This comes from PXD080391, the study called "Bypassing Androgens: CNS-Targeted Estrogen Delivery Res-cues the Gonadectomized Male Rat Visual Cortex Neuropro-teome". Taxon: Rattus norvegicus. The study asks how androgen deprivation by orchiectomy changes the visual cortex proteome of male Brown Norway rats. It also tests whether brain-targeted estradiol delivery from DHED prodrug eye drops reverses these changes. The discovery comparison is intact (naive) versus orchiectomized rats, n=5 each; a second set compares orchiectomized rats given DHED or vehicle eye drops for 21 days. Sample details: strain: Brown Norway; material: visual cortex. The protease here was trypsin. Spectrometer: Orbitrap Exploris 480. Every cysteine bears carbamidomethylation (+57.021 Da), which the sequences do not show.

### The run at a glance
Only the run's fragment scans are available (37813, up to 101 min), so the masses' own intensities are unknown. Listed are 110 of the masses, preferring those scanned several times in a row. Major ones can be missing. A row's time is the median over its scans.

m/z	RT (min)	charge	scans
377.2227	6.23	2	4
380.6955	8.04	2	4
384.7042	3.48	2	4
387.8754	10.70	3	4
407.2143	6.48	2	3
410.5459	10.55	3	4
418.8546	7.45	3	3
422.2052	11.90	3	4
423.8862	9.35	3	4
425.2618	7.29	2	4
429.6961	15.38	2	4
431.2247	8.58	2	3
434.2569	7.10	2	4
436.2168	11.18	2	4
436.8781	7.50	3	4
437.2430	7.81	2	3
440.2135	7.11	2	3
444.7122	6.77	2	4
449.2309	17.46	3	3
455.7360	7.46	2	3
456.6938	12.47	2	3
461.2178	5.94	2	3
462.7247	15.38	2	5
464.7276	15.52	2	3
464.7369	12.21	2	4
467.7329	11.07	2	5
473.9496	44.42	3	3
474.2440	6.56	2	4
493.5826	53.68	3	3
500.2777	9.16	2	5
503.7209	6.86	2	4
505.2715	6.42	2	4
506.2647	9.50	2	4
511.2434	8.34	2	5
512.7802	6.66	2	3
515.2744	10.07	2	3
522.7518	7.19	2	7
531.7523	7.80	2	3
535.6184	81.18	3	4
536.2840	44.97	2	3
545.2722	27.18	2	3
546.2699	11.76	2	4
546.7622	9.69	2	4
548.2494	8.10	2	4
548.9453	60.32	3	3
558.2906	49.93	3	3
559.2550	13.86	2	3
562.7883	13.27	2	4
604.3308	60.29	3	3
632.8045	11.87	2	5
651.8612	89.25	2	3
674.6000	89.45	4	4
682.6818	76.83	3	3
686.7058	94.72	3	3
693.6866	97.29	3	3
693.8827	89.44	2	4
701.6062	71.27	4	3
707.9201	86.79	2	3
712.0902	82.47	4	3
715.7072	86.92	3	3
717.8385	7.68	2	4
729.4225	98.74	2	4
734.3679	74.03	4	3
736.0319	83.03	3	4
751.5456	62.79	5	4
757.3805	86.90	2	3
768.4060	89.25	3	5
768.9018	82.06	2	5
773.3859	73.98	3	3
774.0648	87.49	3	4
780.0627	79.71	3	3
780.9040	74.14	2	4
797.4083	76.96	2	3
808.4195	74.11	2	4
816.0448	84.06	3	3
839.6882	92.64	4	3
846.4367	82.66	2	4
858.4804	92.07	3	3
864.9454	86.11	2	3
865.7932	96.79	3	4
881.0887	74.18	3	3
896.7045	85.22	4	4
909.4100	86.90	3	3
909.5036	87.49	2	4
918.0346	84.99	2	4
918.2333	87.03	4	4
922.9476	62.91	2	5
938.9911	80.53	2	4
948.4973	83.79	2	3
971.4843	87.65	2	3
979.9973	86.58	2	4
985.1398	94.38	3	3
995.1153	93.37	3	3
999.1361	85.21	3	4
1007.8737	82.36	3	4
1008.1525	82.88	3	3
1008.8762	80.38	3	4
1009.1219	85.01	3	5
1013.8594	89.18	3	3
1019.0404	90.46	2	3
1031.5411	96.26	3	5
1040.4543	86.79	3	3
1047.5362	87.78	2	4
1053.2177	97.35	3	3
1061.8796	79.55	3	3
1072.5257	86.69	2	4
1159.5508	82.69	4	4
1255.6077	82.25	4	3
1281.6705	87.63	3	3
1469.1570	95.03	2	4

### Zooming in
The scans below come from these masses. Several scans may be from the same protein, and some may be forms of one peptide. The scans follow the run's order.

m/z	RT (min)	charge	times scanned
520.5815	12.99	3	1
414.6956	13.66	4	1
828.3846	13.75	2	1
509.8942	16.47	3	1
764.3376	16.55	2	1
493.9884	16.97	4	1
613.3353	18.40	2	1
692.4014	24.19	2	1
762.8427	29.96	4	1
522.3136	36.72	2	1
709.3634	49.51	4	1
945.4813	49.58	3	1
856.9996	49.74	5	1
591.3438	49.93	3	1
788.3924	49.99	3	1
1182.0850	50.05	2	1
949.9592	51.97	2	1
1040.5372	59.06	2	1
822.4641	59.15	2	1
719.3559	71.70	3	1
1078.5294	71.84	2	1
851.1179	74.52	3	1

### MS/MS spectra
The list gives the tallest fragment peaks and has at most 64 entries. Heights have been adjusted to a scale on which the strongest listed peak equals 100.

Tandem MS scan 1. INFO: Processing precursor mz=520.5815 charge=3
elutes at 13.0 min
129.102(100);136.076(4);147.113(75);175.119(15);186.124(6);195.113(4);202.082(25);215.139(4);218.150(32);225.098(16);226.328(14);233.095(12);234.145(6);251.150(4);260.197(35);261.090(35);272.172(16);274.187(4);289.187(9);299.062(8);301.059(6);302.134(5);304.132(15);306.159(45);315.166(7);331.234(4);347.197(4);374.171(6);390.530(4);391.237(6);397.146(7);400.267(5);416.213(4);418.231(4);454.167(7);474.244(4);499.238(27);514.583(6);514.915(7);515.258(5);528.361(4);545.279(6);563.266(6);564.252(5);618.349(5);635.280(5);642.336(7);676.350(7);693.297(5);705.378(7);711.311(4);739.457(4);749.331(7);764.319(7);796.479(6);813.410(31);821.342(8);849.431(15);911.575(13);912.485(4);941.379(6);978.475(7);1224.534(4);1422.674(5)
Proposed peptide: HSGN(+0.98)GKEGSSVTEAAK, 0.98
Protein: Erythrocyte membrane protein band 4.1-like 3 (Epb41l3, A6KF70)
Annotated peaks: 147.113 [y1+ +K], 218.150 [y2+ +A], 289.187 [y3+ +A], 418.231 [y4+ +E], 618.349 [y6+ +VT], 705.378 [y7+ +S], 849.431 [y9+ +GS], 978.475 [y10+ +E], 1422.674 [y15+], 225.098 [b2+ +HS], 397.146 [b4+ +GN(+0.98)], 454.167 [b5+ +G], 711.311 [b7+ +KE], 129.102 [y1-H2O+], 416.213 [y9-H2O++], 545.279 [y11-NH3++], 564.252 [b6-H2O+], 693.297 [b7-H2O+], 514.583 [precursor-H2O+++], 302.134 [int. TEA], 315.166 [int. GKE], 514.915 [precursor-H2O+++ M+1]

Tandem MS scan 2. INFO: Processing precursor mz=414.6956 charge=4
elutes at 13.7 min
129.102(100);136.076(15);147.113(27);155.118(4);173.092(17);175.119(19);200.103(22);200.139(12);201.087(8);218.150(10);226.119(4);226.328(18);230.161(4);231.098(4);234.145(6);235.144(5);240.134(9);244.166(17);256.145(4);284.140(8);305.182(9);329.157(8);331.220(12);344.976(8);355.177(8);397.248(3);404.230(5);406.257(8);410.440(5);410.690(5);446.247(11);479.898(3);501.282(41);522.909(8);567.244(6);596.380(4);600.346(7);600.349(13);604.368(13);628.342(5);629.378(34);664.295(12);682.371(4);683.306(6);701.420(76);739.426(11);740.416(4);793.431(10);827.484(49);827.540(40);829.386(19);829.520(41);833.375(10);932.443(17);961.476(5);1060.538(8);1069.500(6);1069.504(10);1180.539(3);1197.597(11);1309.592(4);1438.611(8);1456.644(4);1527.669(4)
Proposed peptide: KAEEEHVEEEDRR, 0.90
Protein: Erythrocyte membrane protein band 4.1-like 3 (Epb41l3, A6KF70)
Annotated peaks: 175.119 [y1+ +R], 331.220 [y2+ +R], 446.247 [y3+ +D], 833.375 [y6+ +EEE], 932.443 [y7+ +V], 1069.504 [y8+ +H], 664.295 [y10++ +EE], 1527.669 [y12+ +AE], 200.139 [b2+ +KA], 1180.539 [y9-H2O+], 1438.611 [y11-H2O+], 410.440 [precursor-NH3++++], 410.690 [precursor-NH3++++ M+1]
Probably co-isolated: AQKPWAK (2+, m/z 414.74): 147.113 [y1+], 200.103 [b2+], 218.150 [y2+], 404.230 [y3+], 501.282 [y4+], 629.378 [y5+], 682.371 [b6+]

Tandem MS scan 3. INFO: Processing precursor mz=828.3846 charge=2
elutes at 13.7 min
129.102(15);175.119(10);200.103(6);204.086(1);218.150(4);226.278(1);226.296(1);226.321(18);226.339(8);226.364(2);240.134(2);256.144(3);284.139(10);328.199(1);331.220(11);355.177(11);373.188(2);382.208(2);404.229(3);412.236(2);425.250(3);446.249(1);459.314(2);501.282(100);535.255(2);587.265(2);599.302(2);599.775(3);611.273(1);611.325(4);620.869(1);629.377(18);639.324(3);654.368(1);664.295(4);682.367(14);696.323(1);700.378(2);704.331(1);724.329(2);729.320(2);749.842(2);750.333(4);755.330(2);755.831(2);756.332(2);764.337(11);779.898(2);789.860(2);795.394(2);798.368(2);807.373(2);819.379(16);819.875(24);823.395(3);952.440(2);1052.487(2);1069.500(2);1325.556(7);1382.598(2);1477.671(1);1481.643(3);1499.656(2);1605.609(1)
The same neutral mass as scan 2, at another charge and at about the same time. Recurring here: that scan's y1+, y2+, y3+, y8+ and y10++.
Proposed peptide: KAEEEHVEEEDRR, 0.99
Protein: Erythrocyte membrane protein band 4.1-like 3 (Epb41l3, A6KF70)
Annotated peaks: 175.119 [y1+ +R], 331.220 [y2+ +R], 446.249 [y3+ +D], 704.331 [y5+ +EE], 1069.500 [y8+ +HVE], 535.255 [y8++], 599.775 [y9++ +E], 664.295 [y10++ +E], 764.337 [y12++ +AE], 587.265 [b5+], 724.329 [b6+ +H], 823.395 [b7+ +V], 952.440 [b8+ +E], 1325.556 [b11+ +EED], 1481.643 [b12+ +R], 1052.487 [y8-NH3+], 755.330 [y12-H2O++], 755.831 [y12-NH3++], 795.394 [a7+], 819.379 [precursor-H2O++], 819.875 [precursor-NH3++], 756.332 [y12-NH3++ M+1]

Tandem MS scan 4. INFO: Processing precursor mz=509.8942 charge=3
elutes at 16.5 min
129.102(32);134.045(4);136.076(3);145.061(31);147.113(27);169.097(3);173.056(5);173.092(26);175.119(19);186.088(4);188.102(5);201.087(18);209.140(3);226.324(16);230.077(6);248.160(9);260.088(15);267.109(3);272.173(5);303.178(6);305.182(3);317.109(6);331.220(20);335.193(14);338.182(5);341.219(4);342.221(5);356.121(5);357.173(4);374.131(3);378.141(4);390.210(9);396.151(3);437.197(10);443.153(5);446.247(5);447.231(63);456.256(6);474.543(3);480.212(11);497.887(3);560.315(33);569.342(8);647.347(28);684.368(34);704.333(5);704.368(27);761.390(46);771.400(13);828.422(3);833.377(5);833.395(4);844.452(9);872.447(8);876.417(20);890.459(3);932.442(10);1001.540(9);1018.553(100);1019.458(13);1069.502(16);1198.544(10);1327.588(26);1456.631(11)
Relative to scan 2, this peptide measures about 128.09 Da lighter. Recurring here: that scan's y1+, y2+, y3+, y6+, y7+ and y8+.
Proposed peptide: AEEEHVEEEDRR, 0.99
Protein: Erythrocyte membrane protein band 4.1-like 3 (Epb41l3, A6KF70)
Annotated peaks: 175.119 [y1+ +R], 331.220 [y2+ +R], 446.247 [y3+ +D], 704.333 [y5+ +EE], 833.377 [y6+ +E], 932.442 [y7+ +V], 1069.502 [y8+ +H], 1198.544 [y9+ +E], 1327.588 [y10+ +E], 1456.631 [y11+ +E], 201.087 [b2+ +AE], 173.092 [a2+]
Probably co-isolated: SGDGGSLGSGAR (2+, m/z 510.74): 145.061 [b2+], 260.088 [b3+], 303.178 [y3+], 317.109 [b4+], 374.131 [b5+], 390.210 [y4+], 447.231 [y5+], 560.315 [y6+], 647.347 [y7+], 704.368 [y8+], 761.390 [y9+], 876.417 [y10+]

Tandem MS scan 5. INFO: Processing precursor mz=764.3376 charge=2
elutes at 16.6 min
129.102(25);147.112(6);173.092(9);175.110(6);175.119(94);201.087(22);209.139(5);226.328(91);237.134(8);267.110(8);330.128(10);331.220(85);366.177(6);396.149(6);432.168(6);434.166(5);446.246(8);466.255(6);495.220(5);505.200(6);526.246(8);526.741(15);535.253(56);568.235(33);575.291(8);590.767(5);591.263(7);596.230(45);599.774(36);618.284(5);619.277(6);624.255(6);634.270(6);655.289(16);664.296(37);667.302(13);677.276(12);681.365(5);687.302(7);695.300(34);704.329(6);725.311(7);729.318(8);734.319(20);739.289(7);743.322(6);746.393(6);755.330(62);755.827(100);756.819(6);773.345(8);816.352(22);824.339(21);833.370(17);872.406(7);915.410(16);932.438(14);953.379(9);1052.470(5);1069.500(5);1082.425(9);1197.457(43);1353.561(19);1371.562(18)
The same neutral mass as scan 4, in a different charge state and at about the same time. Recurring here: scan 4's b2+, y1+, y2+, y3+, y5+, y6+, y7+ and y8+.
Proposed peptide: AEEEHVEEEDRR, 0.99
Protein: Erythrocyte membrane protein band 4.1-like 3 (Epb41l3, A6KF70)
Annotated peaks: 175.119 [y1+ +R], 331.220 [y2+ +R], 446.246 [y3+ +D], 575.291 [y4+ +E], 704.329 [y5+ +E], 833.370 [y6+ +E], 932.438 [y7+ +V], 1069.500 [y8+ +H], 535.253 [y8++], 599.774 [y9++ +E], 664.296 [y10++ +E], 201.087 [b2+ +AE], 330.128 [b3+ +E], 596.230 [b5+ +EH], 695.300 [b6+ +V], 824.339 [b7+ +E], 953.379 [b8+ +E], 1082.425 [b9+ +E], 1197.457 [b10+ +D], 1353.561 [b11+ +R], 677.276 [b11++], 687.302 [y5-NH3+], 816.352 [y6-NH3+], 915.410 [y7-NH3+], 1052.470 [y8-NH3+], 526.246 [y8-H2O++], 526.741 [y8-NH3++], 590.767 [y9-H2O++], 591.263 [y9-NH3++], 655.289 [y10-H2O++], 173.092 [a2+], 568.235 [a5+], 667.302 [a6+], 755.330 [precursor-H2O++], 755.827 [precursor-NH3++], 209.139 [int. HV-CO], 237.134 [int. HV], 267.110 [int. EH], 366.177 [int. EHV], 396.149 [int. EEH], 495.220 [int. EEHV]

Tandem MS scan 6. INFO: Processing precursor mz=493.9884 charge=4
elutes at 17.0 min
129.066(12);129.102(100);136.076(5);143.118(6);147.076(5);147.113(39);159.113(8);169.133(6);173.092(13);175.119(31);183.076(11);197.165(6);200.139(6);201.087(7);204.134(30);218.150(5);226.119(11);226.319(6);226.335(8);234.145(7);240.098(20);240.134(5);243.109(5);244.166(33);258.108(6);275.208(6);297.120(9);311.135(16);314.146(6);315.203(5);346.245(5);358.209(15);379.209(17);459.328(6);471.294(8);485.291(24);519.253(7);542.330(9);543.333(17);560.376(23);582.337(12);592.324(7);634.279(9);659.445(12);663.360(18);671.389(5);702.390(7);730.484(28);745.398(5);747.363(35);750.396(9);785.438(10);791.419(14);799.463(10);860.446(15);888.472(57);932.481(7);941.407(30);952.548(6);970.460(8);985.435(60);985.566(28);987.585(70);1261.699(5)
Proposed peptide: HSGN(+0.98)GKEGSSVTEAAKEQR, 0.25
Protein: Erythrocyte membrane protein band 4.1-like 3 (Epb41l3, A6KF70), if the peptide is right
Annotated peaks: 175.119 [y1+ +R], 702.390 [y6+], 932.481 [y8+ +TE]

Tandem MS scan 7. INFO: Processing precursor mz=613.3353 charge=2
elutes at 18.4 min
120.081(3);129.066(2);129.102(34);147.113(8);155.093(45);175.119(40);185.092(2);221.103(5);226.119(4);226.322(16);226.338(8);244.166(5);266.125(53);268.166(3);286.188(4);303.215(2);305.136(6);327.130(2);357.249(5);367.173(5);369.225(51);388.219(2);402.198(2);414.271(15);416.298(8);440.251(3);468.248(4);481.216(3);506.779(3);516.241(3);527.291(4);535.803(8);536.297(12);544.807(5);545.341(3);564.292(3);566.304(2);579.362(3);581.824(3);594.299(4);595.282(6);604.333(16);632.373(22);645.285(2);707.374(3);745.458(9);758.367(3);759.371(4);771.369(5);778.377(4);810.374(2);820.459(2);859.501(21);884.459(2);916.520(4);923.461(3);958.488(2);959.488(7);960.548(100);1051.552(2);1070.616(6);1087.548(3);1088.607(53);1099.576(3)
Proposed peptide: HQTNISELKR, 0.99
Protein: Erythrocyte membrane protein band 4.1-like 3 (Epb41l3, A6KF70)
Annotated peaks: 175.119 [y1+ +R], 303.215 [y2+ +K], 416.298 [y3+ +L], 545.341 [y4+ +E], 632.373 [y5+ +S], 745.458 [y6+ +I], 859.501 [y7+ +N], 960.548 [y8+ +T], 1088.607 [y9+ +Q], 544.807 [y9++], 266.125 [b2+ +HQ], 367.173 [b3+ +T], 481.216 [b4+ +N], 594.299 [b5+ +I], 810.374 [b7+ +SE], 923.461 [b8+ +L], 1051.552 [b9+ +K], 286.188 [y2-NH3+], 535.803 [y9-H2O++], 536.297 [y9-NH3++], 566.304 [a5+], 604.333 [precursor-H2O++]

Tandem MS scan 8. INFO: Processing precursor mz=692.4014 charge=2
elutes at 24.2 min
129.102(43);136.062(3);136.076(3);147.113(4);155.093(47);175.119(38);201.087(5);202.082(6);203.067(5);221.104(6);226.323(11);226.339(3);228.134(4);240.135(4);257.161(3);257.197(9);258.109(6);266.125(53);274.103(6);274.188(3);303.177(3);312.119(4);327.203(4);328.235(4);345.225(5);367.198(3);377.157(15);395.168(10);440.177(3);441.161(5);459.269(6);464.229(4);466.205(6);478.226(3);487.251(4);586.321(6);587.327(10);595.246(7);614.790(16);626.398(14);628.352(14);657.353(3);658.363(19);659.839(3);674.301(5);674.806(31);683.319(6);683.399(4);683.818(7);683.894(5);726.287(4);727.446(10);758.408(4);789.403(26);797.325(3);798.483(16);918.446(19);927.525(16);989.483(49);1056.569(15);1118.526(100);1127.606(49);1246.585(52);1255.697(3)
Proposed peptide: KKAEEATPVAALR, 0.99
Protein: Erythrocyte membrane protein band 4.1-like 3 (Epb41l3, A6KF70)
Annotated peaks: 175.119 [y1+ +R], 626.398 [y6+], 727.446 [y7+ +T], 798.483 [y8+ +A], 927.525 [y9+ +E], 1056.569 [y10+ +E], 1127.606 [y11+ +A], 1255.697 [y12+ +K], 628.352 [y12++], 257.197 [b2+ +KK], 328.235 [b3+ +A], 586.321 [b5+ +EE], 657.353 [b6+ +A], 758.408 [b7+ +T], 683.399 [precursor-H2O++], 683.894 [precursor-NH3++]
Probably co-isolated: HQEAEMAQNAVR (2+, m/z 692.32): 266.125 [b2+], 274.188 [y2+], 345.225 [y3+], 395.168 [b3+], 459.269 [y4+], 466.205 [b4+], 587.327 [y5+], 595.246 [b5+], 658.363 [y6+], 726.287 [b6+], 789.403 [y7+], 797.325 [b7+], 918.446 [y8+], 989.483 [y9+], 1118.526 [y10+], 1246.585 [y11+]

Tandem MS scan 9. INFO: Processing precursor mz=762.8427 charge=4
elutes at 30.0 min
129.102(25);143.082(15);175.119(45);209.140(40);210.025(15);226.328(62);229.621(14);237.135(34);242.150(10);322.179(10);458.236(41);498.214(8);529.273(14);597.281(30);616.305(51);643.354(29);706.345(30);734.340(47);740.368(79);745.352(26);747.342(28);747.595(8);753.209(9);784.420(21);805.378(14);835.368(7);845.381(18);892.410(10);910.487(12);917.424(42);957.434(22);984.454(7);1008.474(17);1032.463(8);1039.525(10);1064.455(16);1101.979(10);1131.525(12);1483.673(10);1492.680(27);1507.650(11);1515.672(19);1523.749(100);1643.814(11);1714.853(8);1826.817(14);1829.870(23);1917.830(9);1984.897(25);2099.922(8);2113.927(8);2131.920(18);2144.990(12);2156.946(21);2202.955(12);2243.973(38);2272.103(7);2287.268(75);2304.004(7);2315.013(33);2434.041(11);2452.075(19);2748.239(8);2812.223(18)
Proposed peptide: HVM(+15.99)NVHASGDASHTARDDVDATESAPADR, 0.99
Protein: Erythrocyte membrane protein band 4.1-like 3 (Epb41l3, A6KF70)
Annotated peaks: 175.119 [y1+ +R], 458.236 [y4+ +PAD], 229.621 [y4++], 529.273 [y5+ +A], 616.305 [y6+ +S], 745.352 [y7+ +E], 917.424 [y9+ +AT], 1032.463 [y10+ +D], 1131.525 [y11+ +V], 845.381 [y16++], 1826.817 [y17+ +H], 957.434 [y18++ +S], 1984.897 [y19+ +A], 2099.922 [y20+ +D], 2156.946 [y21+ +G], 2243.973 [y22+ +S], 2315.013 [y23+ +A], 2452.075 [y24+ +H], 2812.223 [y27+ +M(+15.99)NV], 237.135 [b2+ +HV], 498.214 [b4+ +M(+15.99)N], 597.281 [b5+ +V], 734.340 [b6+ +H], 805.378 [b7+ +A], 892.410 [b8+ +S], 1064.455 [b10+ +GD], 1917.830 [b18+], 2131.920 [b20+ +VD], 2202.955 [b21+ +A], 1101.979 [b21++], 2304.004 [b22+ +T], 2434.041 [y24-H2O+], 2113.927 [b20-H2O+], 209.140 [a2+], 706.345 [a6+]

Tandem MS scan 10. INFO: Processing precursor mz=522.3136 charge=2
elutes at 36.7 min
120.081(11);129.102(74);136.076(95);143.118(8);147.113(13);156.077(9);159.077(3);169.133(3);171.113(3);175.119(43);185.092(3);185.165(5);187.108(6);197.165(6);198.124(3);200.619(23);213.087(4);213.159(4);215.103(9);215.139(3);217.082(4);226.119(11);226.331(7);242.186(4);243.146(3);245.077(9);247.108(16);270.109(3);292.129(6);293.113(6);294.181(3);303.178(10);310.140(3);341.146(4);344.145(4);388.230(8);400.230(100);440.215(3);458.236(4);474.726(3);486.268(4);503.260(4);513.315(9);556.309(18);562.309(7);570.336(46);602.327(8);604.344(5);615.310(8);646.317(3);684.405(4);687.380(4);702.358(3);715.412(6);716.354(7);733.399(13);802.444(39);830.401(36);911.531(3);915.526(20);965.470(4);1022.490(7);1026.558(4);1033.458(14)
Proposed peptide: KLSLVDVNR, 0.99
Protein: SPRY domain-containing protein 4 (Spryd4, Q4FZT8)
Annotated peaks: 175.119 [y1+ +R], 388.230 [y3+ +VN], 503.260 [y4+ +D], 602.327 [y5+ +V], 715.412 [y6+ +L], 802.444 [y7+ +S], 915.526 [y8+ +L], 242.186 [b2+ +KL], 513.315 [precursor-H2O++]
Probably co-isolated: LTRDETNYGIPQR (3+, m/z 521.60): 215.139 [b2+], 303.178 [y2+], 400.230 [y3+], 486.268 [b4+], 570.336 [y5+], 615.310 [b5+], 716.354 [b6+], 733.399 [y6+], 830.401 [b7+]

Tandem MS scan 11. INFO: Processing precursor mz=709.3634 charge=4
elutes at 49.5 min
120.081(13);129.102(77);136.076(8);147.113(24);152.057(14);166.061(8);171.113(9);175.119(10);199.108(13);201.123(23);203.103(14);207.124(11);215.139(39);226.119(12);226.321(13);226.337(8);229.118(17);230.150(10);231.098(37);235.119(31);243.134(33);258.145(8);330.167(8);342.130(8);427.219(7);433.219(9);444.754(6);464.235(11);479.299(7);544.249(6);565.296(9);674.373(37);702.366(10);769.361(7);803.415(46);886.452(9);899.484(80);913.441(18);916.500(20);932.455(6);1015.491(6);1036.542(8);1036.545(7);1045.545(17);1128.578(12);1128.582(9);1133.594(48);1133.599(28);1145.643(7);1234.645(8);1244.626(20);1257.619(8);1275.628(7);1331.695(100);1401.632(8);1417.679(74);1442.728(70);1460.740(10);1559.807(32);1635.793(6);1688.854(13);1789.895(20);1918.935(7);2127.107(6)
Proposed peptide: LETKTETIETEVEPTPHPQPLSTEK, 0.99
Protein: Erythrocyte membrane protein band 4.1-like 3 (Epb41l3, A6KF70)
Annotated peaks: 147.113 [y1+ +K], 464.235 [y4+ +STE], 674.373 [y6+ +PL], 899.484 [y8+ +PQ], 1036.542 [y9+ +H], 1133.594 [y10+ +P], 1234.645 [y11+ +T], 1331.695 [y12+ +P], 1460.740 [y13+ +E], 1559.807 [y14+ +V], 1688.854 [y15+ +E], 1789.895 [y16+ +T], 1918.935 [y17+ +E], 243.134 [b2+ +LE], 702.366 [b6+], 803.415 [b7+ +T], 916.500 [b8+ +I], 1045.545 [b9+ +E], 1275.628 [b11+ +TE], 129.102 [y1-H2O+], 258.145 [y2-H2O+], 1442.728 [y13-H2O+], 886.452 [y16-H2O++], 1128.578 [b10-H2O+], 1257.619 [b11-H2O+], 215.139 [a2+], 171.113 [int. PT-CO], 199.108 [int. PT], 201.123 [int. LS], 203.103 [int. ET-CO], 207.124 [int. PH-CO], 226.119 [int. PQ], 229.118 [int. EV], 230.150 [int. TK], 231.098 [int. ET], 235.119 [int. PH], 330.167 [int. TEV], 427.219 [int. VEPT], 433.219 [int. PTPH]

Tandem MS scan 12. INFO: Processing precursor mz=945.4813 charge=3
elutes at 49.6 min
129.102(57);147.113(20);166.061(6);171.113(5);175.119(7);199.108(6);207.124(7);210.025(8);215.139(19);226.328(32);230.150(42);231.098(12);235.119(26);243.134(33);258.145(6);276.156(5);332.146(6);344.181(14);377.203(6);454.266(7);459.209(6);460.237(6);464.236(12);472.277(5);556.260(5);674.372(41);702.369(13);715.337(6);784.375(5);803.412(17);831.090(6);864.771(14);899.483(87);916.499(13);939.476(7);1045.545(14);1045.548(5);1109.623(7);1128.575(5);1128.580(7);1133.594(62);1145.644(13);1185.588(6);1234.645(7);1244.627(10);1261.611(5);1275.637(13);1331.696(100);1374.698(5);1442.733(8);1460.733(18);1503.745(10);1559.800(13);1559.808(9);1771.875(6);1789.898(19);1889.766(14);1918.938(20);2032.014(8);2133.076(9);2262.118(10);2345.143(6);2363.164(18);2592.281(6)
The same neutral mass as scan 11, at another charge and at about the same time. Recurring here: scan 11's y8+, y10+, y11+, y12+, y13+, y14+, y16+ and y17+.
Proposed peptide: LETKTETIETEVEPTPHPQPLSTEK, 0.99
Protein: Erythrocyte membrane protein band 4.1-like 3 (Epb41l3, A6KF70)
Annotated peaks: 147.113 [y1+ +K], 276.156 [y2+ +E], 377.203 [y3+ +T], 464.236 [y4+ +S], 674.372 [y6+ +PL], 899.483 [y8+ +PQ], 1133.594 [y10+ +PH], 1234.645 [y11+ +T], 1331.696 [y12+ +P], 1460.733 [y13+ +E], 1559.808 [y14+ +V], 1789.898 [y16+ +TE], 1918.938 [y17+ +E], 2032.014 [y18+ +I], 2133.076 [y19+ +T], 2262.118 [y20+ +E], 2363.164 [y21+ +T], 831.090 [y22+++ +K], 864.771 [y23+++ +T], 243.134 [b2+ +LE], 344.181 [b3+ +T], 472.277 [b4+ +K], 702.369 [b6+ +TE], 803.412 [b7+ +T], 916.499 [b8+ +I], 1045.545 [b9+ +E], 1275.637 [b11+ +TE], 1374.698 [b12+ +V], 1503.745 [b13+ +E], 129.102 [y1-H2O+], 258.145 [y2-H2O+], 1442.733 [y13-H2O+], 1771.875 [y16-H2O+], 2345.143 [y21-H2O+], 454.266 [b4-H2O+], 1128.580 [b10-H2O+], 215.139 [a2+], 939.476 [precursor-H2O+++], 171.113 [int. PT-CO], 199.108 [int. PT], 207.124 [int. PH-CO], 230.150 [int. TK], 231.098 [int. ET], 235.119 [int. PH], 332.146 [int. TET], 459.209 [int. ETEV], 460.237 [int. ETKT]

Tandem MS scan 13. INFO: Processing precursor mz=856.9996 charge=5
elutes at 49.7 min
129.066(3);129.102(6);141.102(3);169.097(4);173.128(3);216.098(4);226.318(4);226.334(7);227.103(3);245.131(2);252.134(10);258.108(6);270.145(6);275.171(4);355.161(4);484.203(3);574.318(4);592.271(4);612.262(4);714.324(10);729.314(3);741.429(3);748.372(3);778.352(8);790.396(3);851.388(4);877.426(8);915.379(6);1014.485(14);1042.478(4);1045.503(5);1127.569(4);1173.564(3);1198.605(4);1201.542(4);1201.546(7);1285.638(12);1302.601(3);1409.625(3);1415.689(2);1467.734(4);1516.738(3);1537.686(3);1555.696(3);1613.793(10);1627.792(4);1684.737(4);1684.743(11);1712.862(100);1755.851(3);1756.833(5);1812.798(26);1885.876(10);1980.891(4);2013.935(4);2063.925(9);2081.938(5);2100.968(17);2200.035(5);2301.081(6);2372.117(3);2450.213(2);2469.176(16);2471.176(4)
Proposed peptide: EQRGEEADKSAPEQEQPATVSQEEDQVSAIHSSEGLEQK, 0.99
Protein: Erythrocyte membrane protein band 4.1-like 3 (Epb41l3, A6KF70)
Annotated peaks: 275.171 [y2+ +QK], 574.318 [y5+ +GLE], 790.396 [y7+ +SE], 877.426 [y8+ +S], 1014.485 [y9+ +H], 1127.569 [y10+ +I], 1198.605 [y11+ +A], 1285.638 [y12+ +S], 1627.792 [y15+ +DQV], 1756.833 [y16+ +E], 1885.876 [y17+ +E], 2013.935 [y18+ +Q], 2100.968 [y19+ +S], 2200.035 [y20+ +V], 2301.081 [y21+ +T], 2372.117 [y22+ +A], 2469.176 [y23+ +P], 258.108 [b2+ +EQ], 729.314 [b6+], 915.379 [b8+ +AD], 1201.546 [b11+ +KSA], 714.324 [b13++ +PE], 1555.696 [b14+ +Q], 778.352 [b14++], 1684.743 [b15+ +E], 1812.798 [b16+ +Q], 1980.891 [b18+ +PA], 2081.938 [b19+ +T], 129.102 [y1-H2O+], 748.372 [y14-NH3++], 1042.478 [y19-NH3++], 592.271 [b11-H2O++], 1409.625 [b13-H2O+], 1537.686 [b14-H2O+], 2063.925 [b19-H2O+], 141.102 [int. AP-CO], 169.097 [int. AP], 216.098 [int. SQ], 227.103 [int. PE], 252.134 [int. PAT-H2O], 270.145 [int. PAT], 355.161 [int. PEQ], 484.203 [int. PEQE], 612.262 [int. PEQEQ]

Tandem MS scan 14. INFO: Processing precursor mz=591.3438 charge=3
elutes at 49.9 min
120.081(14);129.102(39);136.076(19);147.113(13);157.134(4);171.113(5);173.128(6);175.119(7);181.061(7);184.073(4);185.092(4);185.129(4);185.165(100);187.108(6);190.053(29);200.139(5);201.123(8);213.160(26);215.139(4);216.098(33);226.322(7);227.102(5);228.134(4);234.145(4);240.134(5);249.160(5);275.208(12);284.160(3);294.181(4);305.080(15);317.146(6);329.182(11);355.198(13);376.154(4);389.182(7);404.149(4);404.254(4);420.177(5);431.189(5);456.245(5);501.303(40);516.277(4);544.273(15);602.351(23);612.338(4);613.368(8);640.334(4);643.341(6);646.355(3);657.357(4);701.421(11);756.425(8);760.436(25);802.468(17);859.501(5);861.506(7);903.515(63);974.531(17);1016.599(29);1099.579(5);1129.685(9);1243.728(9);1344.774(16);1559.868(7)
Proposed peptide: VISQTNLITTVTPEKK, 0.99
Protein: Erythrocyte membrane protein band 4.1-like 3 (Epb41l3, A6KF70)
Annotated peaks: 147.113 [y1+ +K], 275.208 [y2+ +K], 404.254 [y3+ +E], 501.303 [y4+ +P], 602.351 [y5+ +T], 701.421 [y6+ +V], 802.468 [y7+ +T], 903.515 [y8+ +T], 1016.599 [y9+ +I], 1129.685 [y10+ +L], 1243.728 [y11+ +N], 1344.774 [y12+ +T], 1559.868 [y14+ +SQ], 213.160 [b2+ +VI], 643.341 [b6+], 756.425 [b7+ +L], 129.102 [y1-H2O+], 185.165 [a2+], 173.128 [int. IS-CO], 200.139 [int. NL-CO], 201.123 [int. IS], 215.139 [int. IT], 216.098 [int. SQ], 227.102 [int. PE], 228.134 [int. NL], 317.146 [int. SQT], 329.182 [int. ISQ], 355.198 [int. PEK], 431.189 [int. SQTN], 456.245 [int. TPEK]

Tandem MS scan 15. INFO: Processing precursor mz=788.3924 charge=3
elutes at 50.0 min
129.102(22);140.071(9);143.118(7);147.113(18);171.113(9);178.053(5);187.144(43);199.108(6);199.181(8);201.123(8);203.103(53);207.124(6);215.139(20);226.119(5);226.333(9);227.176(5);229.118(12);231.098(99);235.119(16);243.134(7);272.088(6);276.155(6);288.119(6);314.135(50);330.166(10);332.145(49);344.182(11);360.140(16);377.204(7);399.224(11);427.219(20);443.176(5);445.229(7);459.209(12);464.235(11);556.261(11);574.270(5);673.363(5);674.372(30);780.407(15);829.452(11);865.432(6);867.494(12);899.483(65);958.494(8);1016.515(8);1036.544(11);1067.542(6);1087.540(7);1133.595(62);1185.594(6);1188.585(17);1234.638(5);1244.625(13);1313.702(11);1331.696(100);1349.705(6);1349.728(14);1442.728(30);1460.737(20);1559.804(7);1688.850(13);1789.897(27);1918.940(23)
Compared with scan 12, this peptide measures about 471.27 Da lighter. Recurring here: scan 12's y8+, y10+, y11+, y12+, y13+, y14+, y16+ and y17+. Shifted by that mass: scan 12's b6+ to 231.098 (b2+ here), b7+ to 332.145 (b3+ here), b8+ to 445.229 (b4+ here), b9+ to 574.270 (b5+ here).
Proposed peptide: TETIETEVEPTPHPQPLSTEK, 0.99
Protein: Erythrocyte membrane protein band 4.1-like 3 (Epb41l3, A6KF70)
Annotated peaks: 147.113 [y1+ +K], 276.155 [y2+ +E], 377.204 [y3+ +T], 464.235 [y4+ +S], 674.372 [y6+ +PL], 899.483 [y8+ +PQ], 1036.544 [y9+ +H], 1133.595 [y10+ +P], 1234.638 [y11+ +T], 1331.696 [y12+ +P], 1460.737 [y13+ +E], 1559.804 [y14+ +V], 780.407 [y14++], 1688.850 [y15+ +E], 1789.897 [y16+ +T], 1918.940 [y17+ +E], 1016.515 [y18++ +I], 231.098 [b2+ +TE], 332.145 [b3+ +T], 445.229 [b4+ +I], 574.270 [b5+ +E], 129.102 [y1-H2O+], 1442.728 [y13-H2O+], 314.135 [b3-H2O+], 427.219 [b4-H2O+], 556.261 [b5-H2O+], 203.103 [a2+], 171.113 [int. PT-CO], 187.144 [int. TI-CO], 199.108 [int. PT], 201.123 [int. LS], 207.124 [int. PH-CO], 215.139 [int. TI], 226.119 [int. PQ], 229.118 [int. EV], 235.119 [int. PH], 243.134 [int. IE], 330.166 [int. TEV], 344.182 [int. ETI], 360.140 [int. ETE], 399.224 [int. PLST], 459.209 [int. ETEV]

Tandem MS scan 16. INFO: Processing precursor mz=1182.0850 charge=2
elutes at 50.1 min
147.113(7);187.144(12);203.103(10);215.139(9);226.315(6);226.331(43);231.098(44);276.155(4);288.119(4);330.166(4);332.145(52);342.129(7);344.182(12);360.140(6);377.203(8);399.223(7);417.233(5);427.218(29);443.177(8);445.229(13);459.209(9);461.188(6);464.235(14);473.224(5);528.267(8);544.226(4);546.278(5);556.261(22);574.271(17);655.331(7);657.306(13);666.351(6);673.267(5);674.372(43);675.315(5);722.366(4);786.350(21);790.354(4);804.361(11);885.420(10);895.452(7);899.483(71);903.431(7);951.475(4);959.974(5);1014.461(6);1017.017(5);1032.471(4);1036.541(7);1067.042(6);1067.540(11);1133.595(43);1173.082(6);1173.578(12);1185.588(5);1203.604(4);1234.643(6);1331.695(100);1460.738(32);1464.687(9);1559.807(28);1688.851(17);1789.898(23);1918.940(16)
The same neutral mass as scan 15, in a different charge state and at about the same time. Recurring here: scan 15's y10+, y11+, y12+, y13+, y14+, y15+, y16+ and y17+.
Proposed peptide: TETIETEVEPTPHPQPLSTEK, 0.99
Protein: Erythrocyte membrane protein band 4.1-like 3 (Epb41l3, A6KF70)
Annotated peaks: 147.113 [y1+ +K], 276.155 [y2+ +E], 377.203 [y3+ +T], 464.235 [y4+ +S], 674.372 [y6+ +PL], 899.483 [y8+ +PQ], 1036.541 [y9+ +H], 1133.595 [y10+ +P], 1234.643 [y11+ +T], 1331.695 [y12+ +P], 666.351 [y12++], 1460.738 [y13+ +E], 1559.807 [y14+ +V], 1688.851 [y15+ +E], 1789.898 [y16+ +T], 895.452 [y16++], 1918.940 [y17+ +E], 959.974 [y17++], 1067.042 [y19++ +TI], 231.098 [b2+ +TE], 332.145 [b3+ +T], 445.229 [b4+ +I], 574.271 [b5+ +E], 675.315 [b6+ +T], 804.361 [b7+ +E], 903.431 [b8+ +V], 1032.471 [b9+ +E], 1464.687 [b13+], 722.366 [y13-NH3++], 427.218 [b4-H2O+], 556.261 [b5-H2O+], 657.306 [b6-H2O+], 786.350 [b7-H2O+], 885.420 [b8-H2O+], 1014.461 [b9-H2O+], 203.103 [a2+], 417.233 [a4+], 546.278 [a5+], 1173.082 [precursor-H2O++], 1173.578 [precursor-NH3++], 187.144 [int. TI-CO], 215.139 [int. TI], 330.166 [int. TEV], 342.129 [int. ETE-H2O], 344.182 [int. ETI], 360.140 [int. ETE], 399.223 [int. PLST], 459.209 [int. ETEV], 473.224 [int. ETIE], 528.267 [int. PLSTE], 1067.540 [y19++ M+1]

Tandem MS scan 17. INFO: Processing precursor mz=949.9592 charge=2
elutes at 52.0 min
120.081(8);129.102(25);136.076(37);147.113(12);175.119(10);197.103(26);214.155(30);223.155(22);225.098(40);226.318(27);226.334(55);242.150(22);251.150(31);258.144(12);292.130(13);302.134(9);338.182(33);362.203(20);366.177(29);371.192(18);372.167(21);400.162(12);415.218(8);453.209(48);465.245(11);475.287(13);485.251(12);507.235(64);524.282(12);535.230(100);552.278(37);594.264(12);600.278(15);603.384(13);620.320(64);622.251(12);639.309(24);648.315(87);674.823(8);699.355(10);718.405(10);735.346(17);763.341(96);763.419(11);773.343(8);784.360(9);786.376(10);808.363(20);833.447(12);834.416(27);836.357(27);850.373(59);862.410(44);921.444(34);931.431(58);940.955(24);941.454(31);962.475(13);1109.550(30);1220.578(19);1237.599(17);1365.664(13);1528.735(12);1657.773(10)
Proposed peptide: QLEYQQFEDDKLSQK, 0.99
Protein: Erythrocyte membrane protein band 4.1-like 3 (Epb41l3, A6KF70)
Annotated peaks: 147.113 [y1+ +K], 362.203 [y3+ +SQ], 475.287 [y4+ +L], 603.384 [y5+ +K], 718.405 [y6+ +D], 833.447 [y7+ +D], 962.475 [y8+ +E], 1109.550 [y9+ +F], 1237.599 [y10+ +Q], 1365.664 [y11+ +Q], 1528.735 [y12+ +Y], 1657.773 [y13+ +E], 242.150 [b2+ +QL], 371.192 [b3+ +E], 129.102 [y1-H2O+], 258.144 [y2-NH3+], 1220.578 [y10-NH3+], 674.823 [y11-NH3++], 773.343 [b6-NH3+], 214.155 [a2+], 940.955 [precursor-H2O++], 941.454 [precursor-NH3++], 120.081 [imm F], 136.076 [imm Y]

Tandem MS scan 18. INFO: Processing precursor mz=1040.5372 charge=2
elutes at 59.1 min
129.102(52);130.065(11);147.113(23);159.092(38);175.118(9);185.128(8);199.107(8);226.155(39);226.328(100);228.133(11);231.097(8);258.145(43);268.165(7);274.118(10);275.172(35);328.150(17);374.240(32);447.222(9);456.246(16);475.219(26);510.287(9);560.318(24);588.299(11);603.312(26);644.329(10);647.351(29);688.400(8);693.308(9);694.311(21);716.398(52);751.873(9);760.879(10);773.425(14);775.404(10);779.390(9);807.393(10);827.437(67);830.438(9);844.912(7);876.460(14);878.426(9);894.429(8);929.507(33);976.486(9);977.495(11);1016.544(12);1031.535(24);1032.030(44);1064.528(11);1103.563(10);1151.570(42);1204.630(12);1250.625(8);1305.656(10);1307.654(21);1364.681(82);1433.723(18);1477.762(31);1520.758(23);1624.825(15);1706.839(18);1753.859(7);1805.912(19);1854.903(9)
Proposed peptide: KPTEFIGGVSSTTQSWVQK, 0.99
Protein: Erythrocyte membrane protein band 4.1-like 3 (Epb41l3, A6KF70)
Annotated peaks: 147.113 [y1+ +K], 275.172 [y2+ +Q], 374.240 [y3+ +V], 560.318 [y4+ +W], 647.351 [y5+ +S], 775.404 [y6+ +Q], 876.460 [y7+ +T], 977.495 [y8+ +T], 1064.528 [y9+ +S], 1151.570 [y10+ +S], 1250.625 [y11+ +V], 1307.654 [y12+ +G], 1364.681 [y13+ +G], 1477.762 [y14+ +I], 1624.825 [y15+ +F], 1753.859 [y16+ +E], 1854.903 [y17+ +T], 976.486 [y18++ +P], 226.155 [b2+ +KP], 456.246 [b4+ +TE], 603.312 [b5+ +F], 716.398 [b6+ +I], 773.425 [b7+ +G], 830.438 [b8+ +G], 929.507 [b9+ +V], 1016.544 [b10+ +S], 1103.563 [b11+ +S], 1204.630 [b12+ +T], 1305.656 [b13+ +T], 1433.723 [b14+ +Q], 1520.758 [b15+ +S], 760.879 [b15++], 1706.839 [b16+ +W], 1805.912 [b17+ +V], 129.102 [y1-H2O+], 258.145 [y2-NH3+], 644.329 [b13-H2O++], 751.873 [b15-H2O++], 844.912 [b16-H2O++], 688.400 [a6+], 1031.535 [precursor-H2O++], 1032.030 [precursor-NH3++], 199.107 [int. PT], 228.133 [int. VQ], 231.097 [int. TE], 274.118 [int. SW], 328.150 [int. PTE], 447.222 [int. EFIG], 475.219 [int. PTEF], 588.299 [int. PTEFI], 159.092 [imm W]

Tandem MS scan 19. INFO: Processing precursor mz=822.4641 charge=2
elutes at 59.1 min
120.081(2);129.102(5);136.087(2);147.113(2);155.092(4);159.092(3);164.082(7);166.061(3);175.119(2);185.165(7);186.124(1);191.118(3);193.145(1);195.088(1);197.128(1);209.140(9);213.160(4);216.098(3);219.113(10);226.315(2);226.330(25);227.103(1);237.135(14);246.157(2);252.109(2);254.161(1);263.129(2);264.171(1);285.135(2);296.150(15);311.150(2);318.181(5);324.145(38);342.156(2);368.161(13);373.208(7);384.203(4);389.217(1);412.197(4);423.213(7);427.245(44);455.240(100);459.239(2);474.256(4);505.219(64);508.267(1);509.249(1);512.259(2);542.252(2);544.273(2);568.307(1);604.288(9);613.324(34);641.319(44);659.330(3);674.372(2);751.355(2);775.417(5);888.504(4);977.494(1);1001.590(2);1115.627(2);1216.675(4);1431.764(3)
Relative to scan 14, this peptide measures about 128.10 Da lighter. Recurring here: scan 14's b2+ and y1+. Shifted by that mass: scan 14's y4+ to 373.208 (y3+ here), y5+ to 474.256 (y4+ here), y7+ to 674.372 (y6+ here), y8+ to 775.417 (y7+ here), y9+ to 888.504 (y8+ here).
Proposed peptide: VISQTNLITTVTPEK, 0.90
Protein: Erythrocyte membrane protein band 4.1-like 3 (Epb41l3, A6KF70)
Annotated peaks: 147.113 [y1+ +K], 373.208 [y3+ +PE], 474.256 [y4+ +T], 674.372 [y6+ +TV], 775.417 [y7+ +T], 888.504 [y8+ +I], 1001.590 [y9+ +L], 1115.627 [y10+ +N], 1216.675 [y11+ +T], 1431.764 [y13+ +SQ], 213.160 [b2+ +VI], 129.102 [y1-H2O+], 185.165 [a2+]

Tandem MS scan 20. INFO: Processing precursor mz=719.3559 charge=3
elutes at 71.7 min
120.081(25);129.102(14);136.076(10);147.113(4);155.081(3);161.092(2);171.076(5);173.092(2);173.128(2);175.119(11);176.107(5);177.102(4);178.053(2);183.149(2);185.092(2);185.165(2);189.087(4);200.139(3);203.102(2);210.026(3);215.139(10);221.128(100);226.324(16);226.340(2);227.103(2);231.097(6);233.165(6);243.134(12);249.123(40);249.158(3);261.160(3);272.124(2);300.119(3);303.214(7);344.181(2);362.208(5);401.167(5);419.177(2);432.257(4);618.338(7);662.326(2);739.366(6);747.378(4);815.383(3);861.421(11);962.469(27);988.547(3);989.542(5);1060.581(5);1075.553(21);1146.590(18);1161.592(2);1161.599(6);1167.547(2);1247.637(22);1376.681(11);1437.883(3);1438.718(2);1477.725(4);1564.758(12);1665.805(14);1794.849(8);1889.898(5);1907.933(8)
Proposed peptide: TFLETSTETALTNEWEKR, 0.99
Protein: Erythrocyte membrane protein band 4.1-like 3 (Epb41l3, A6KF70)
Annotated peaks: 175.119 [y1+ +R], 303.214 [y2+ +K], 432.257 [y3+ +E], 618.338 [y4+ +W], 747.378 [y5+ +E], 861.421 [y6+ +N], 962.469 [y7+ +T], 1075.553 [y8+ +L], 1146.590 [y9+ +A], 1247.637 [y10+ +T], 1376.681 [y11+ +E], 1477.725 [y12+ +T], 739.366 [y12++], 1564.758 [y13+ +S], 1665.805 [y14+ +T], 1794.849 [y15+ +E], 1907.933 [y16+ +L], 249.123 [b2+ +TF], 362.208 [b3+ +L], 221.128 [a2+], 155.081 [int. TA-H2O], 161.092 [int. TS-CO], 171.076 [int. TS-H2O], 173.092 [int. TA], 189.087 [int. TS], 203.102 [int. ET-CO], 215.139 [int. LT], 231.097 [int. ET], 233.165 [int. FL-CO], 243.134 [int. LE], 261.160 [int. FL], 344.181 [int. LET], 419.177 [int. ETST], 120.081 [imm F]

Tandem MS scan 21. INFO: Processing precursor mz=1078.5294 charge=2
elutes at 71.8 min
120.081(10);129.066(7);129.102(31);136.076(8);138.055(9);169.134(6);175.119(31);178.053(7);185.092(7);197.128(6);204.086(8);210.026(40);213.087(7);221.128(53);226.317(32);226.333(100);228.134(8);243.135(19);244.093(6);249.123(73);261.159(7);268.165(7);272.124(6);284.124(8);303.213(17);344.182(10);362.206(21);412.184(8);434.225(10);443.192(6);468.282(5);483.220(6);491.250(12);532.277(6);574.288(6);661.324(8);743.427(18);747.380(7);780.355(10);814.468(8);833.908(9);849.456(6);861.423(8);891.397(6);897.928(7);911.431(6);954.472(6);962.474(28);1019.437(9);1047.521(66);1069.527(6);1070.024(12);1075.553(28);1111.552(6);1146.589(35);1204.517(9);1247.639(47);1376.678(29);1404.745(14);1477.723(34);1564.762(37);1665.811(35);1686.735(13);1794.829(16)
Same neutral mass as scan 20, in a different charge state and at about the same time. Shared peaks include that scan's y7+, y8+, y9+, y10+, y11+, y12+, y13+ and y14+.
Proposed peptide: TFLETSTETALTNEWEKR, 0.99
Protein: Erythrocyte membrane protein band 4.1-like 3 (Epb41l3, A6KF70)
Annotated peaks: 175.119 [y1+ +R], 303.213 [y2+ +K], 747.380 [y5+ +EWE], 861.423 [y6+ +N], 962.474 [y7+ +T], 1075.553 [y8+ +L], 1146.589 [y9+ +A], 1247.639 [y10+ +T], 1376.678 [y11+ +E], 1477.723 [y12+ +T], 1564.762 [y13+ +S], 1665.811 [y14+ +T], 897.928 [y15++ +E], 954.472 [y16++ +L], 249.123 [b2+ +TF], 362.206 [b3+ +L], 491.250 [b4+ +E], 574.288 [b5-H2O+], 661.324 [b6-H2O+], 221.128 [a2+], 1069.527 [precursor-H2O++], 1070.024 [precursor-NH3++], 243.135 [int. LE], 244.093 [int. NE], 261.159 [int. FL], 344.182 [int. LET], 120.081 [imm F]

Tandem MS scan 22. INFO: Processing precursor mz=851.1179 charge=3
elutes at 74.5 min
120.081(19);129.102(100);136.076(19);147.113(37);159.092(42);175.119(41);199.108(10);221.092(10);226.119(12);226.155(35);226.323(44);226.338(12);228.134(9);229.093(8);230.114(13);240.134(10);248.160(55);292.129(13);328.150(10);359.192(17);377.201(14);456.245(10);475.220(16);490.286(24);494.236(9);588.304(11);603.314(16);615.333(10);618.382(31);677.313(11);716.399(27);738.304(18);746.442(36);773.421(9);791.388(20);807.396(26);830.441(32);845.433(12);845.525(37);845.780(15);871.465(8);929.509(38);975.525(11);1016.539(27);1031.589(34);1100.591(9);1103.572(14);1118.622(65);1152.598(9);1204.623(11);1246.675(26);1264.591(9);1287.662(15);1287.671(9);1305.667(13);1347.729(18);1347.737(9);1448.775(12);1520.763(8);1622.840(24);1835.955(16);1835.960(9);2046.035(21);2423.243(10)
Against scan 18, the neutral mass is about 471.27 Da heavier. Shared peaks include that scan's b8+, b9+, b10+, b11+, b12+, b13+, b15+ and y1+. Moved by the same mass: that scan's y2+ to 746.442 (y6+ here), y4+ to 1031.589 (y8+ here), y5+ to 1118.622 (y9+ here), y6+ to 1246.675 (y10+ here), y7+ to 1347.729 (y11+ here).
Proposed peptide: KPTEFIGGVSSTTQSWVQKLETK, 0.99
Protein: Erythrocyte membrane protein band 4.1-like 3 (Epb41l3, A6KF70)
Annotated peaks: 147.113 [y1+ +K], 248.160 [y2+ +T], 377.201 [y3+ +E], 490.286 [y4+ +L], 618.382 [y5+ +K], 746.442 [y6+ +Q], 1031.589 [y8+ +WV], 1118.622 [y9+ +S], 1246.675 [y10+ +Q], 1347.729 [y11+ +T], 1448.775 [y12+ +T], 1622.840 [y14+ +SS], 1835.955 [y17+ +GGV], 2423.243 [y22+], 226.155 [b2+ +KP], 456.245 [b4+ +TE], 603.314 [b5+ +F], 716.399 [b6+ +I], 773.421 [b7+ +G], 830.441 [b8+ +G], 929.509 [b9+ +V], 1016.539 [b10+ +S], 1103.572 [b11+ +S], 1204.623 [b12+ +T], 1305.667 [b13+ +T], 1520.763 [b15+ +QS], 1152.598 [b21++], 129.102 [y1-H2O+], 359.192 [y3-H2O+], 615.333 [y10-NH3++], 1287.662 [b13-H2O+], 199.108 [int. PT], 228.134 [int. VQ], 230.114 [int. TQ], 328.150 [int. PTE], 475.220 [int. PTEF], 588.304 [int. PTEFI], 120.081 [imm F], 159.092 [imm W]

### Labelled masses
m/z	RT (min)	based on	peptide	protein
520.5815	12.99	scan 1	HSGN(+0.98)GKEGSSVTEAAK	Epb41l3
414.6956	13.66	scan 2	KAEEEHVEEEDRR	Epb41l3
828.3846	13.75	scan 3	KAEEEHVEEEDRR	Epb41l3
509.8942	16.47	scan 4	AEEEHVEEEDRR	Epb41l3
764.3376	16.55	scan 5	AEEEHVEEEDRR	Epb41l3
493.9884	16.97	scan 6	HSGN(+0.98)GKEGSSVTEAAKEQR (only a guess)	Epb41l3, if the peptide is right
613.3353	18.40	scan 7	HQTNISELKR	Epb41l3
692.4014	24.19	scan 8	KKAEEATPVAALR	Epb41l3
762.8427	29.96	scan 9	HVM(+15.99)NVHASGDASHTARDDVDATESAPADR	Epb41l3
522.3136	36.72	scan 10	KLSLVDVNR	Spryd4
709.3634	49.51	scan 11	LETKTETIETEVEPTPHPQPLSTEK	Epb41l3
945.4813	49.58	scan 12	LETKTETIETEVEPTPHPQPLSTEK	Epb41l3
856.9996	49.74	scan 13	EQRGEEADKSAPEQEQPATVSQEEDQVSAIHSSEGLEQK	Epb41l3
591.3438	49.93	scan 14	VISQTNLITTVTPEKK	Epb41l3
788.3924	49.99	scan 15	TETIETEVEPTPHPQPLSTEK	Epb41l3
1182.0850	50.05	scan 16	TETIETEVEPTPHPQPLSTEK	Epb41l3
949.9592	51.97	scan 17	QLEYQQFEDDKLSQK	Epb41l3
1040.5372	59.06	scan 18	KPTEFIGGVSSTTQSWVQK	Epb41l3
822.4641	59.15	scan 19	VISQTNLITTVTPEK	Epb41l3
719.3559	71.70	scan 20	TFLETSTETALTNEWEKR	Epb41l3
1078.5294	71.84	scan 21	TFLETSTETALTNEWEKR	Epb41l3
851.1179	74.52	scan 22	KPTEFIGGVSSTTQSWVQKLETK	Epb41l3

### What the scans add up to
- Scans 1, 2, 3, 4, 5, 7, 8, 9, 11, 12, 13, 14, 15, 16, 17, 18, 19, 20, 21 and 22: 15 peptides of Erythrocyte membrane protein band 4.1-like 3 (Epb41l3, A6KF70). These scans cover residues 79-93, 479-519, 747-774, 823-866 and 878-961 of its 1105 residues. Scan 6 may belong here too.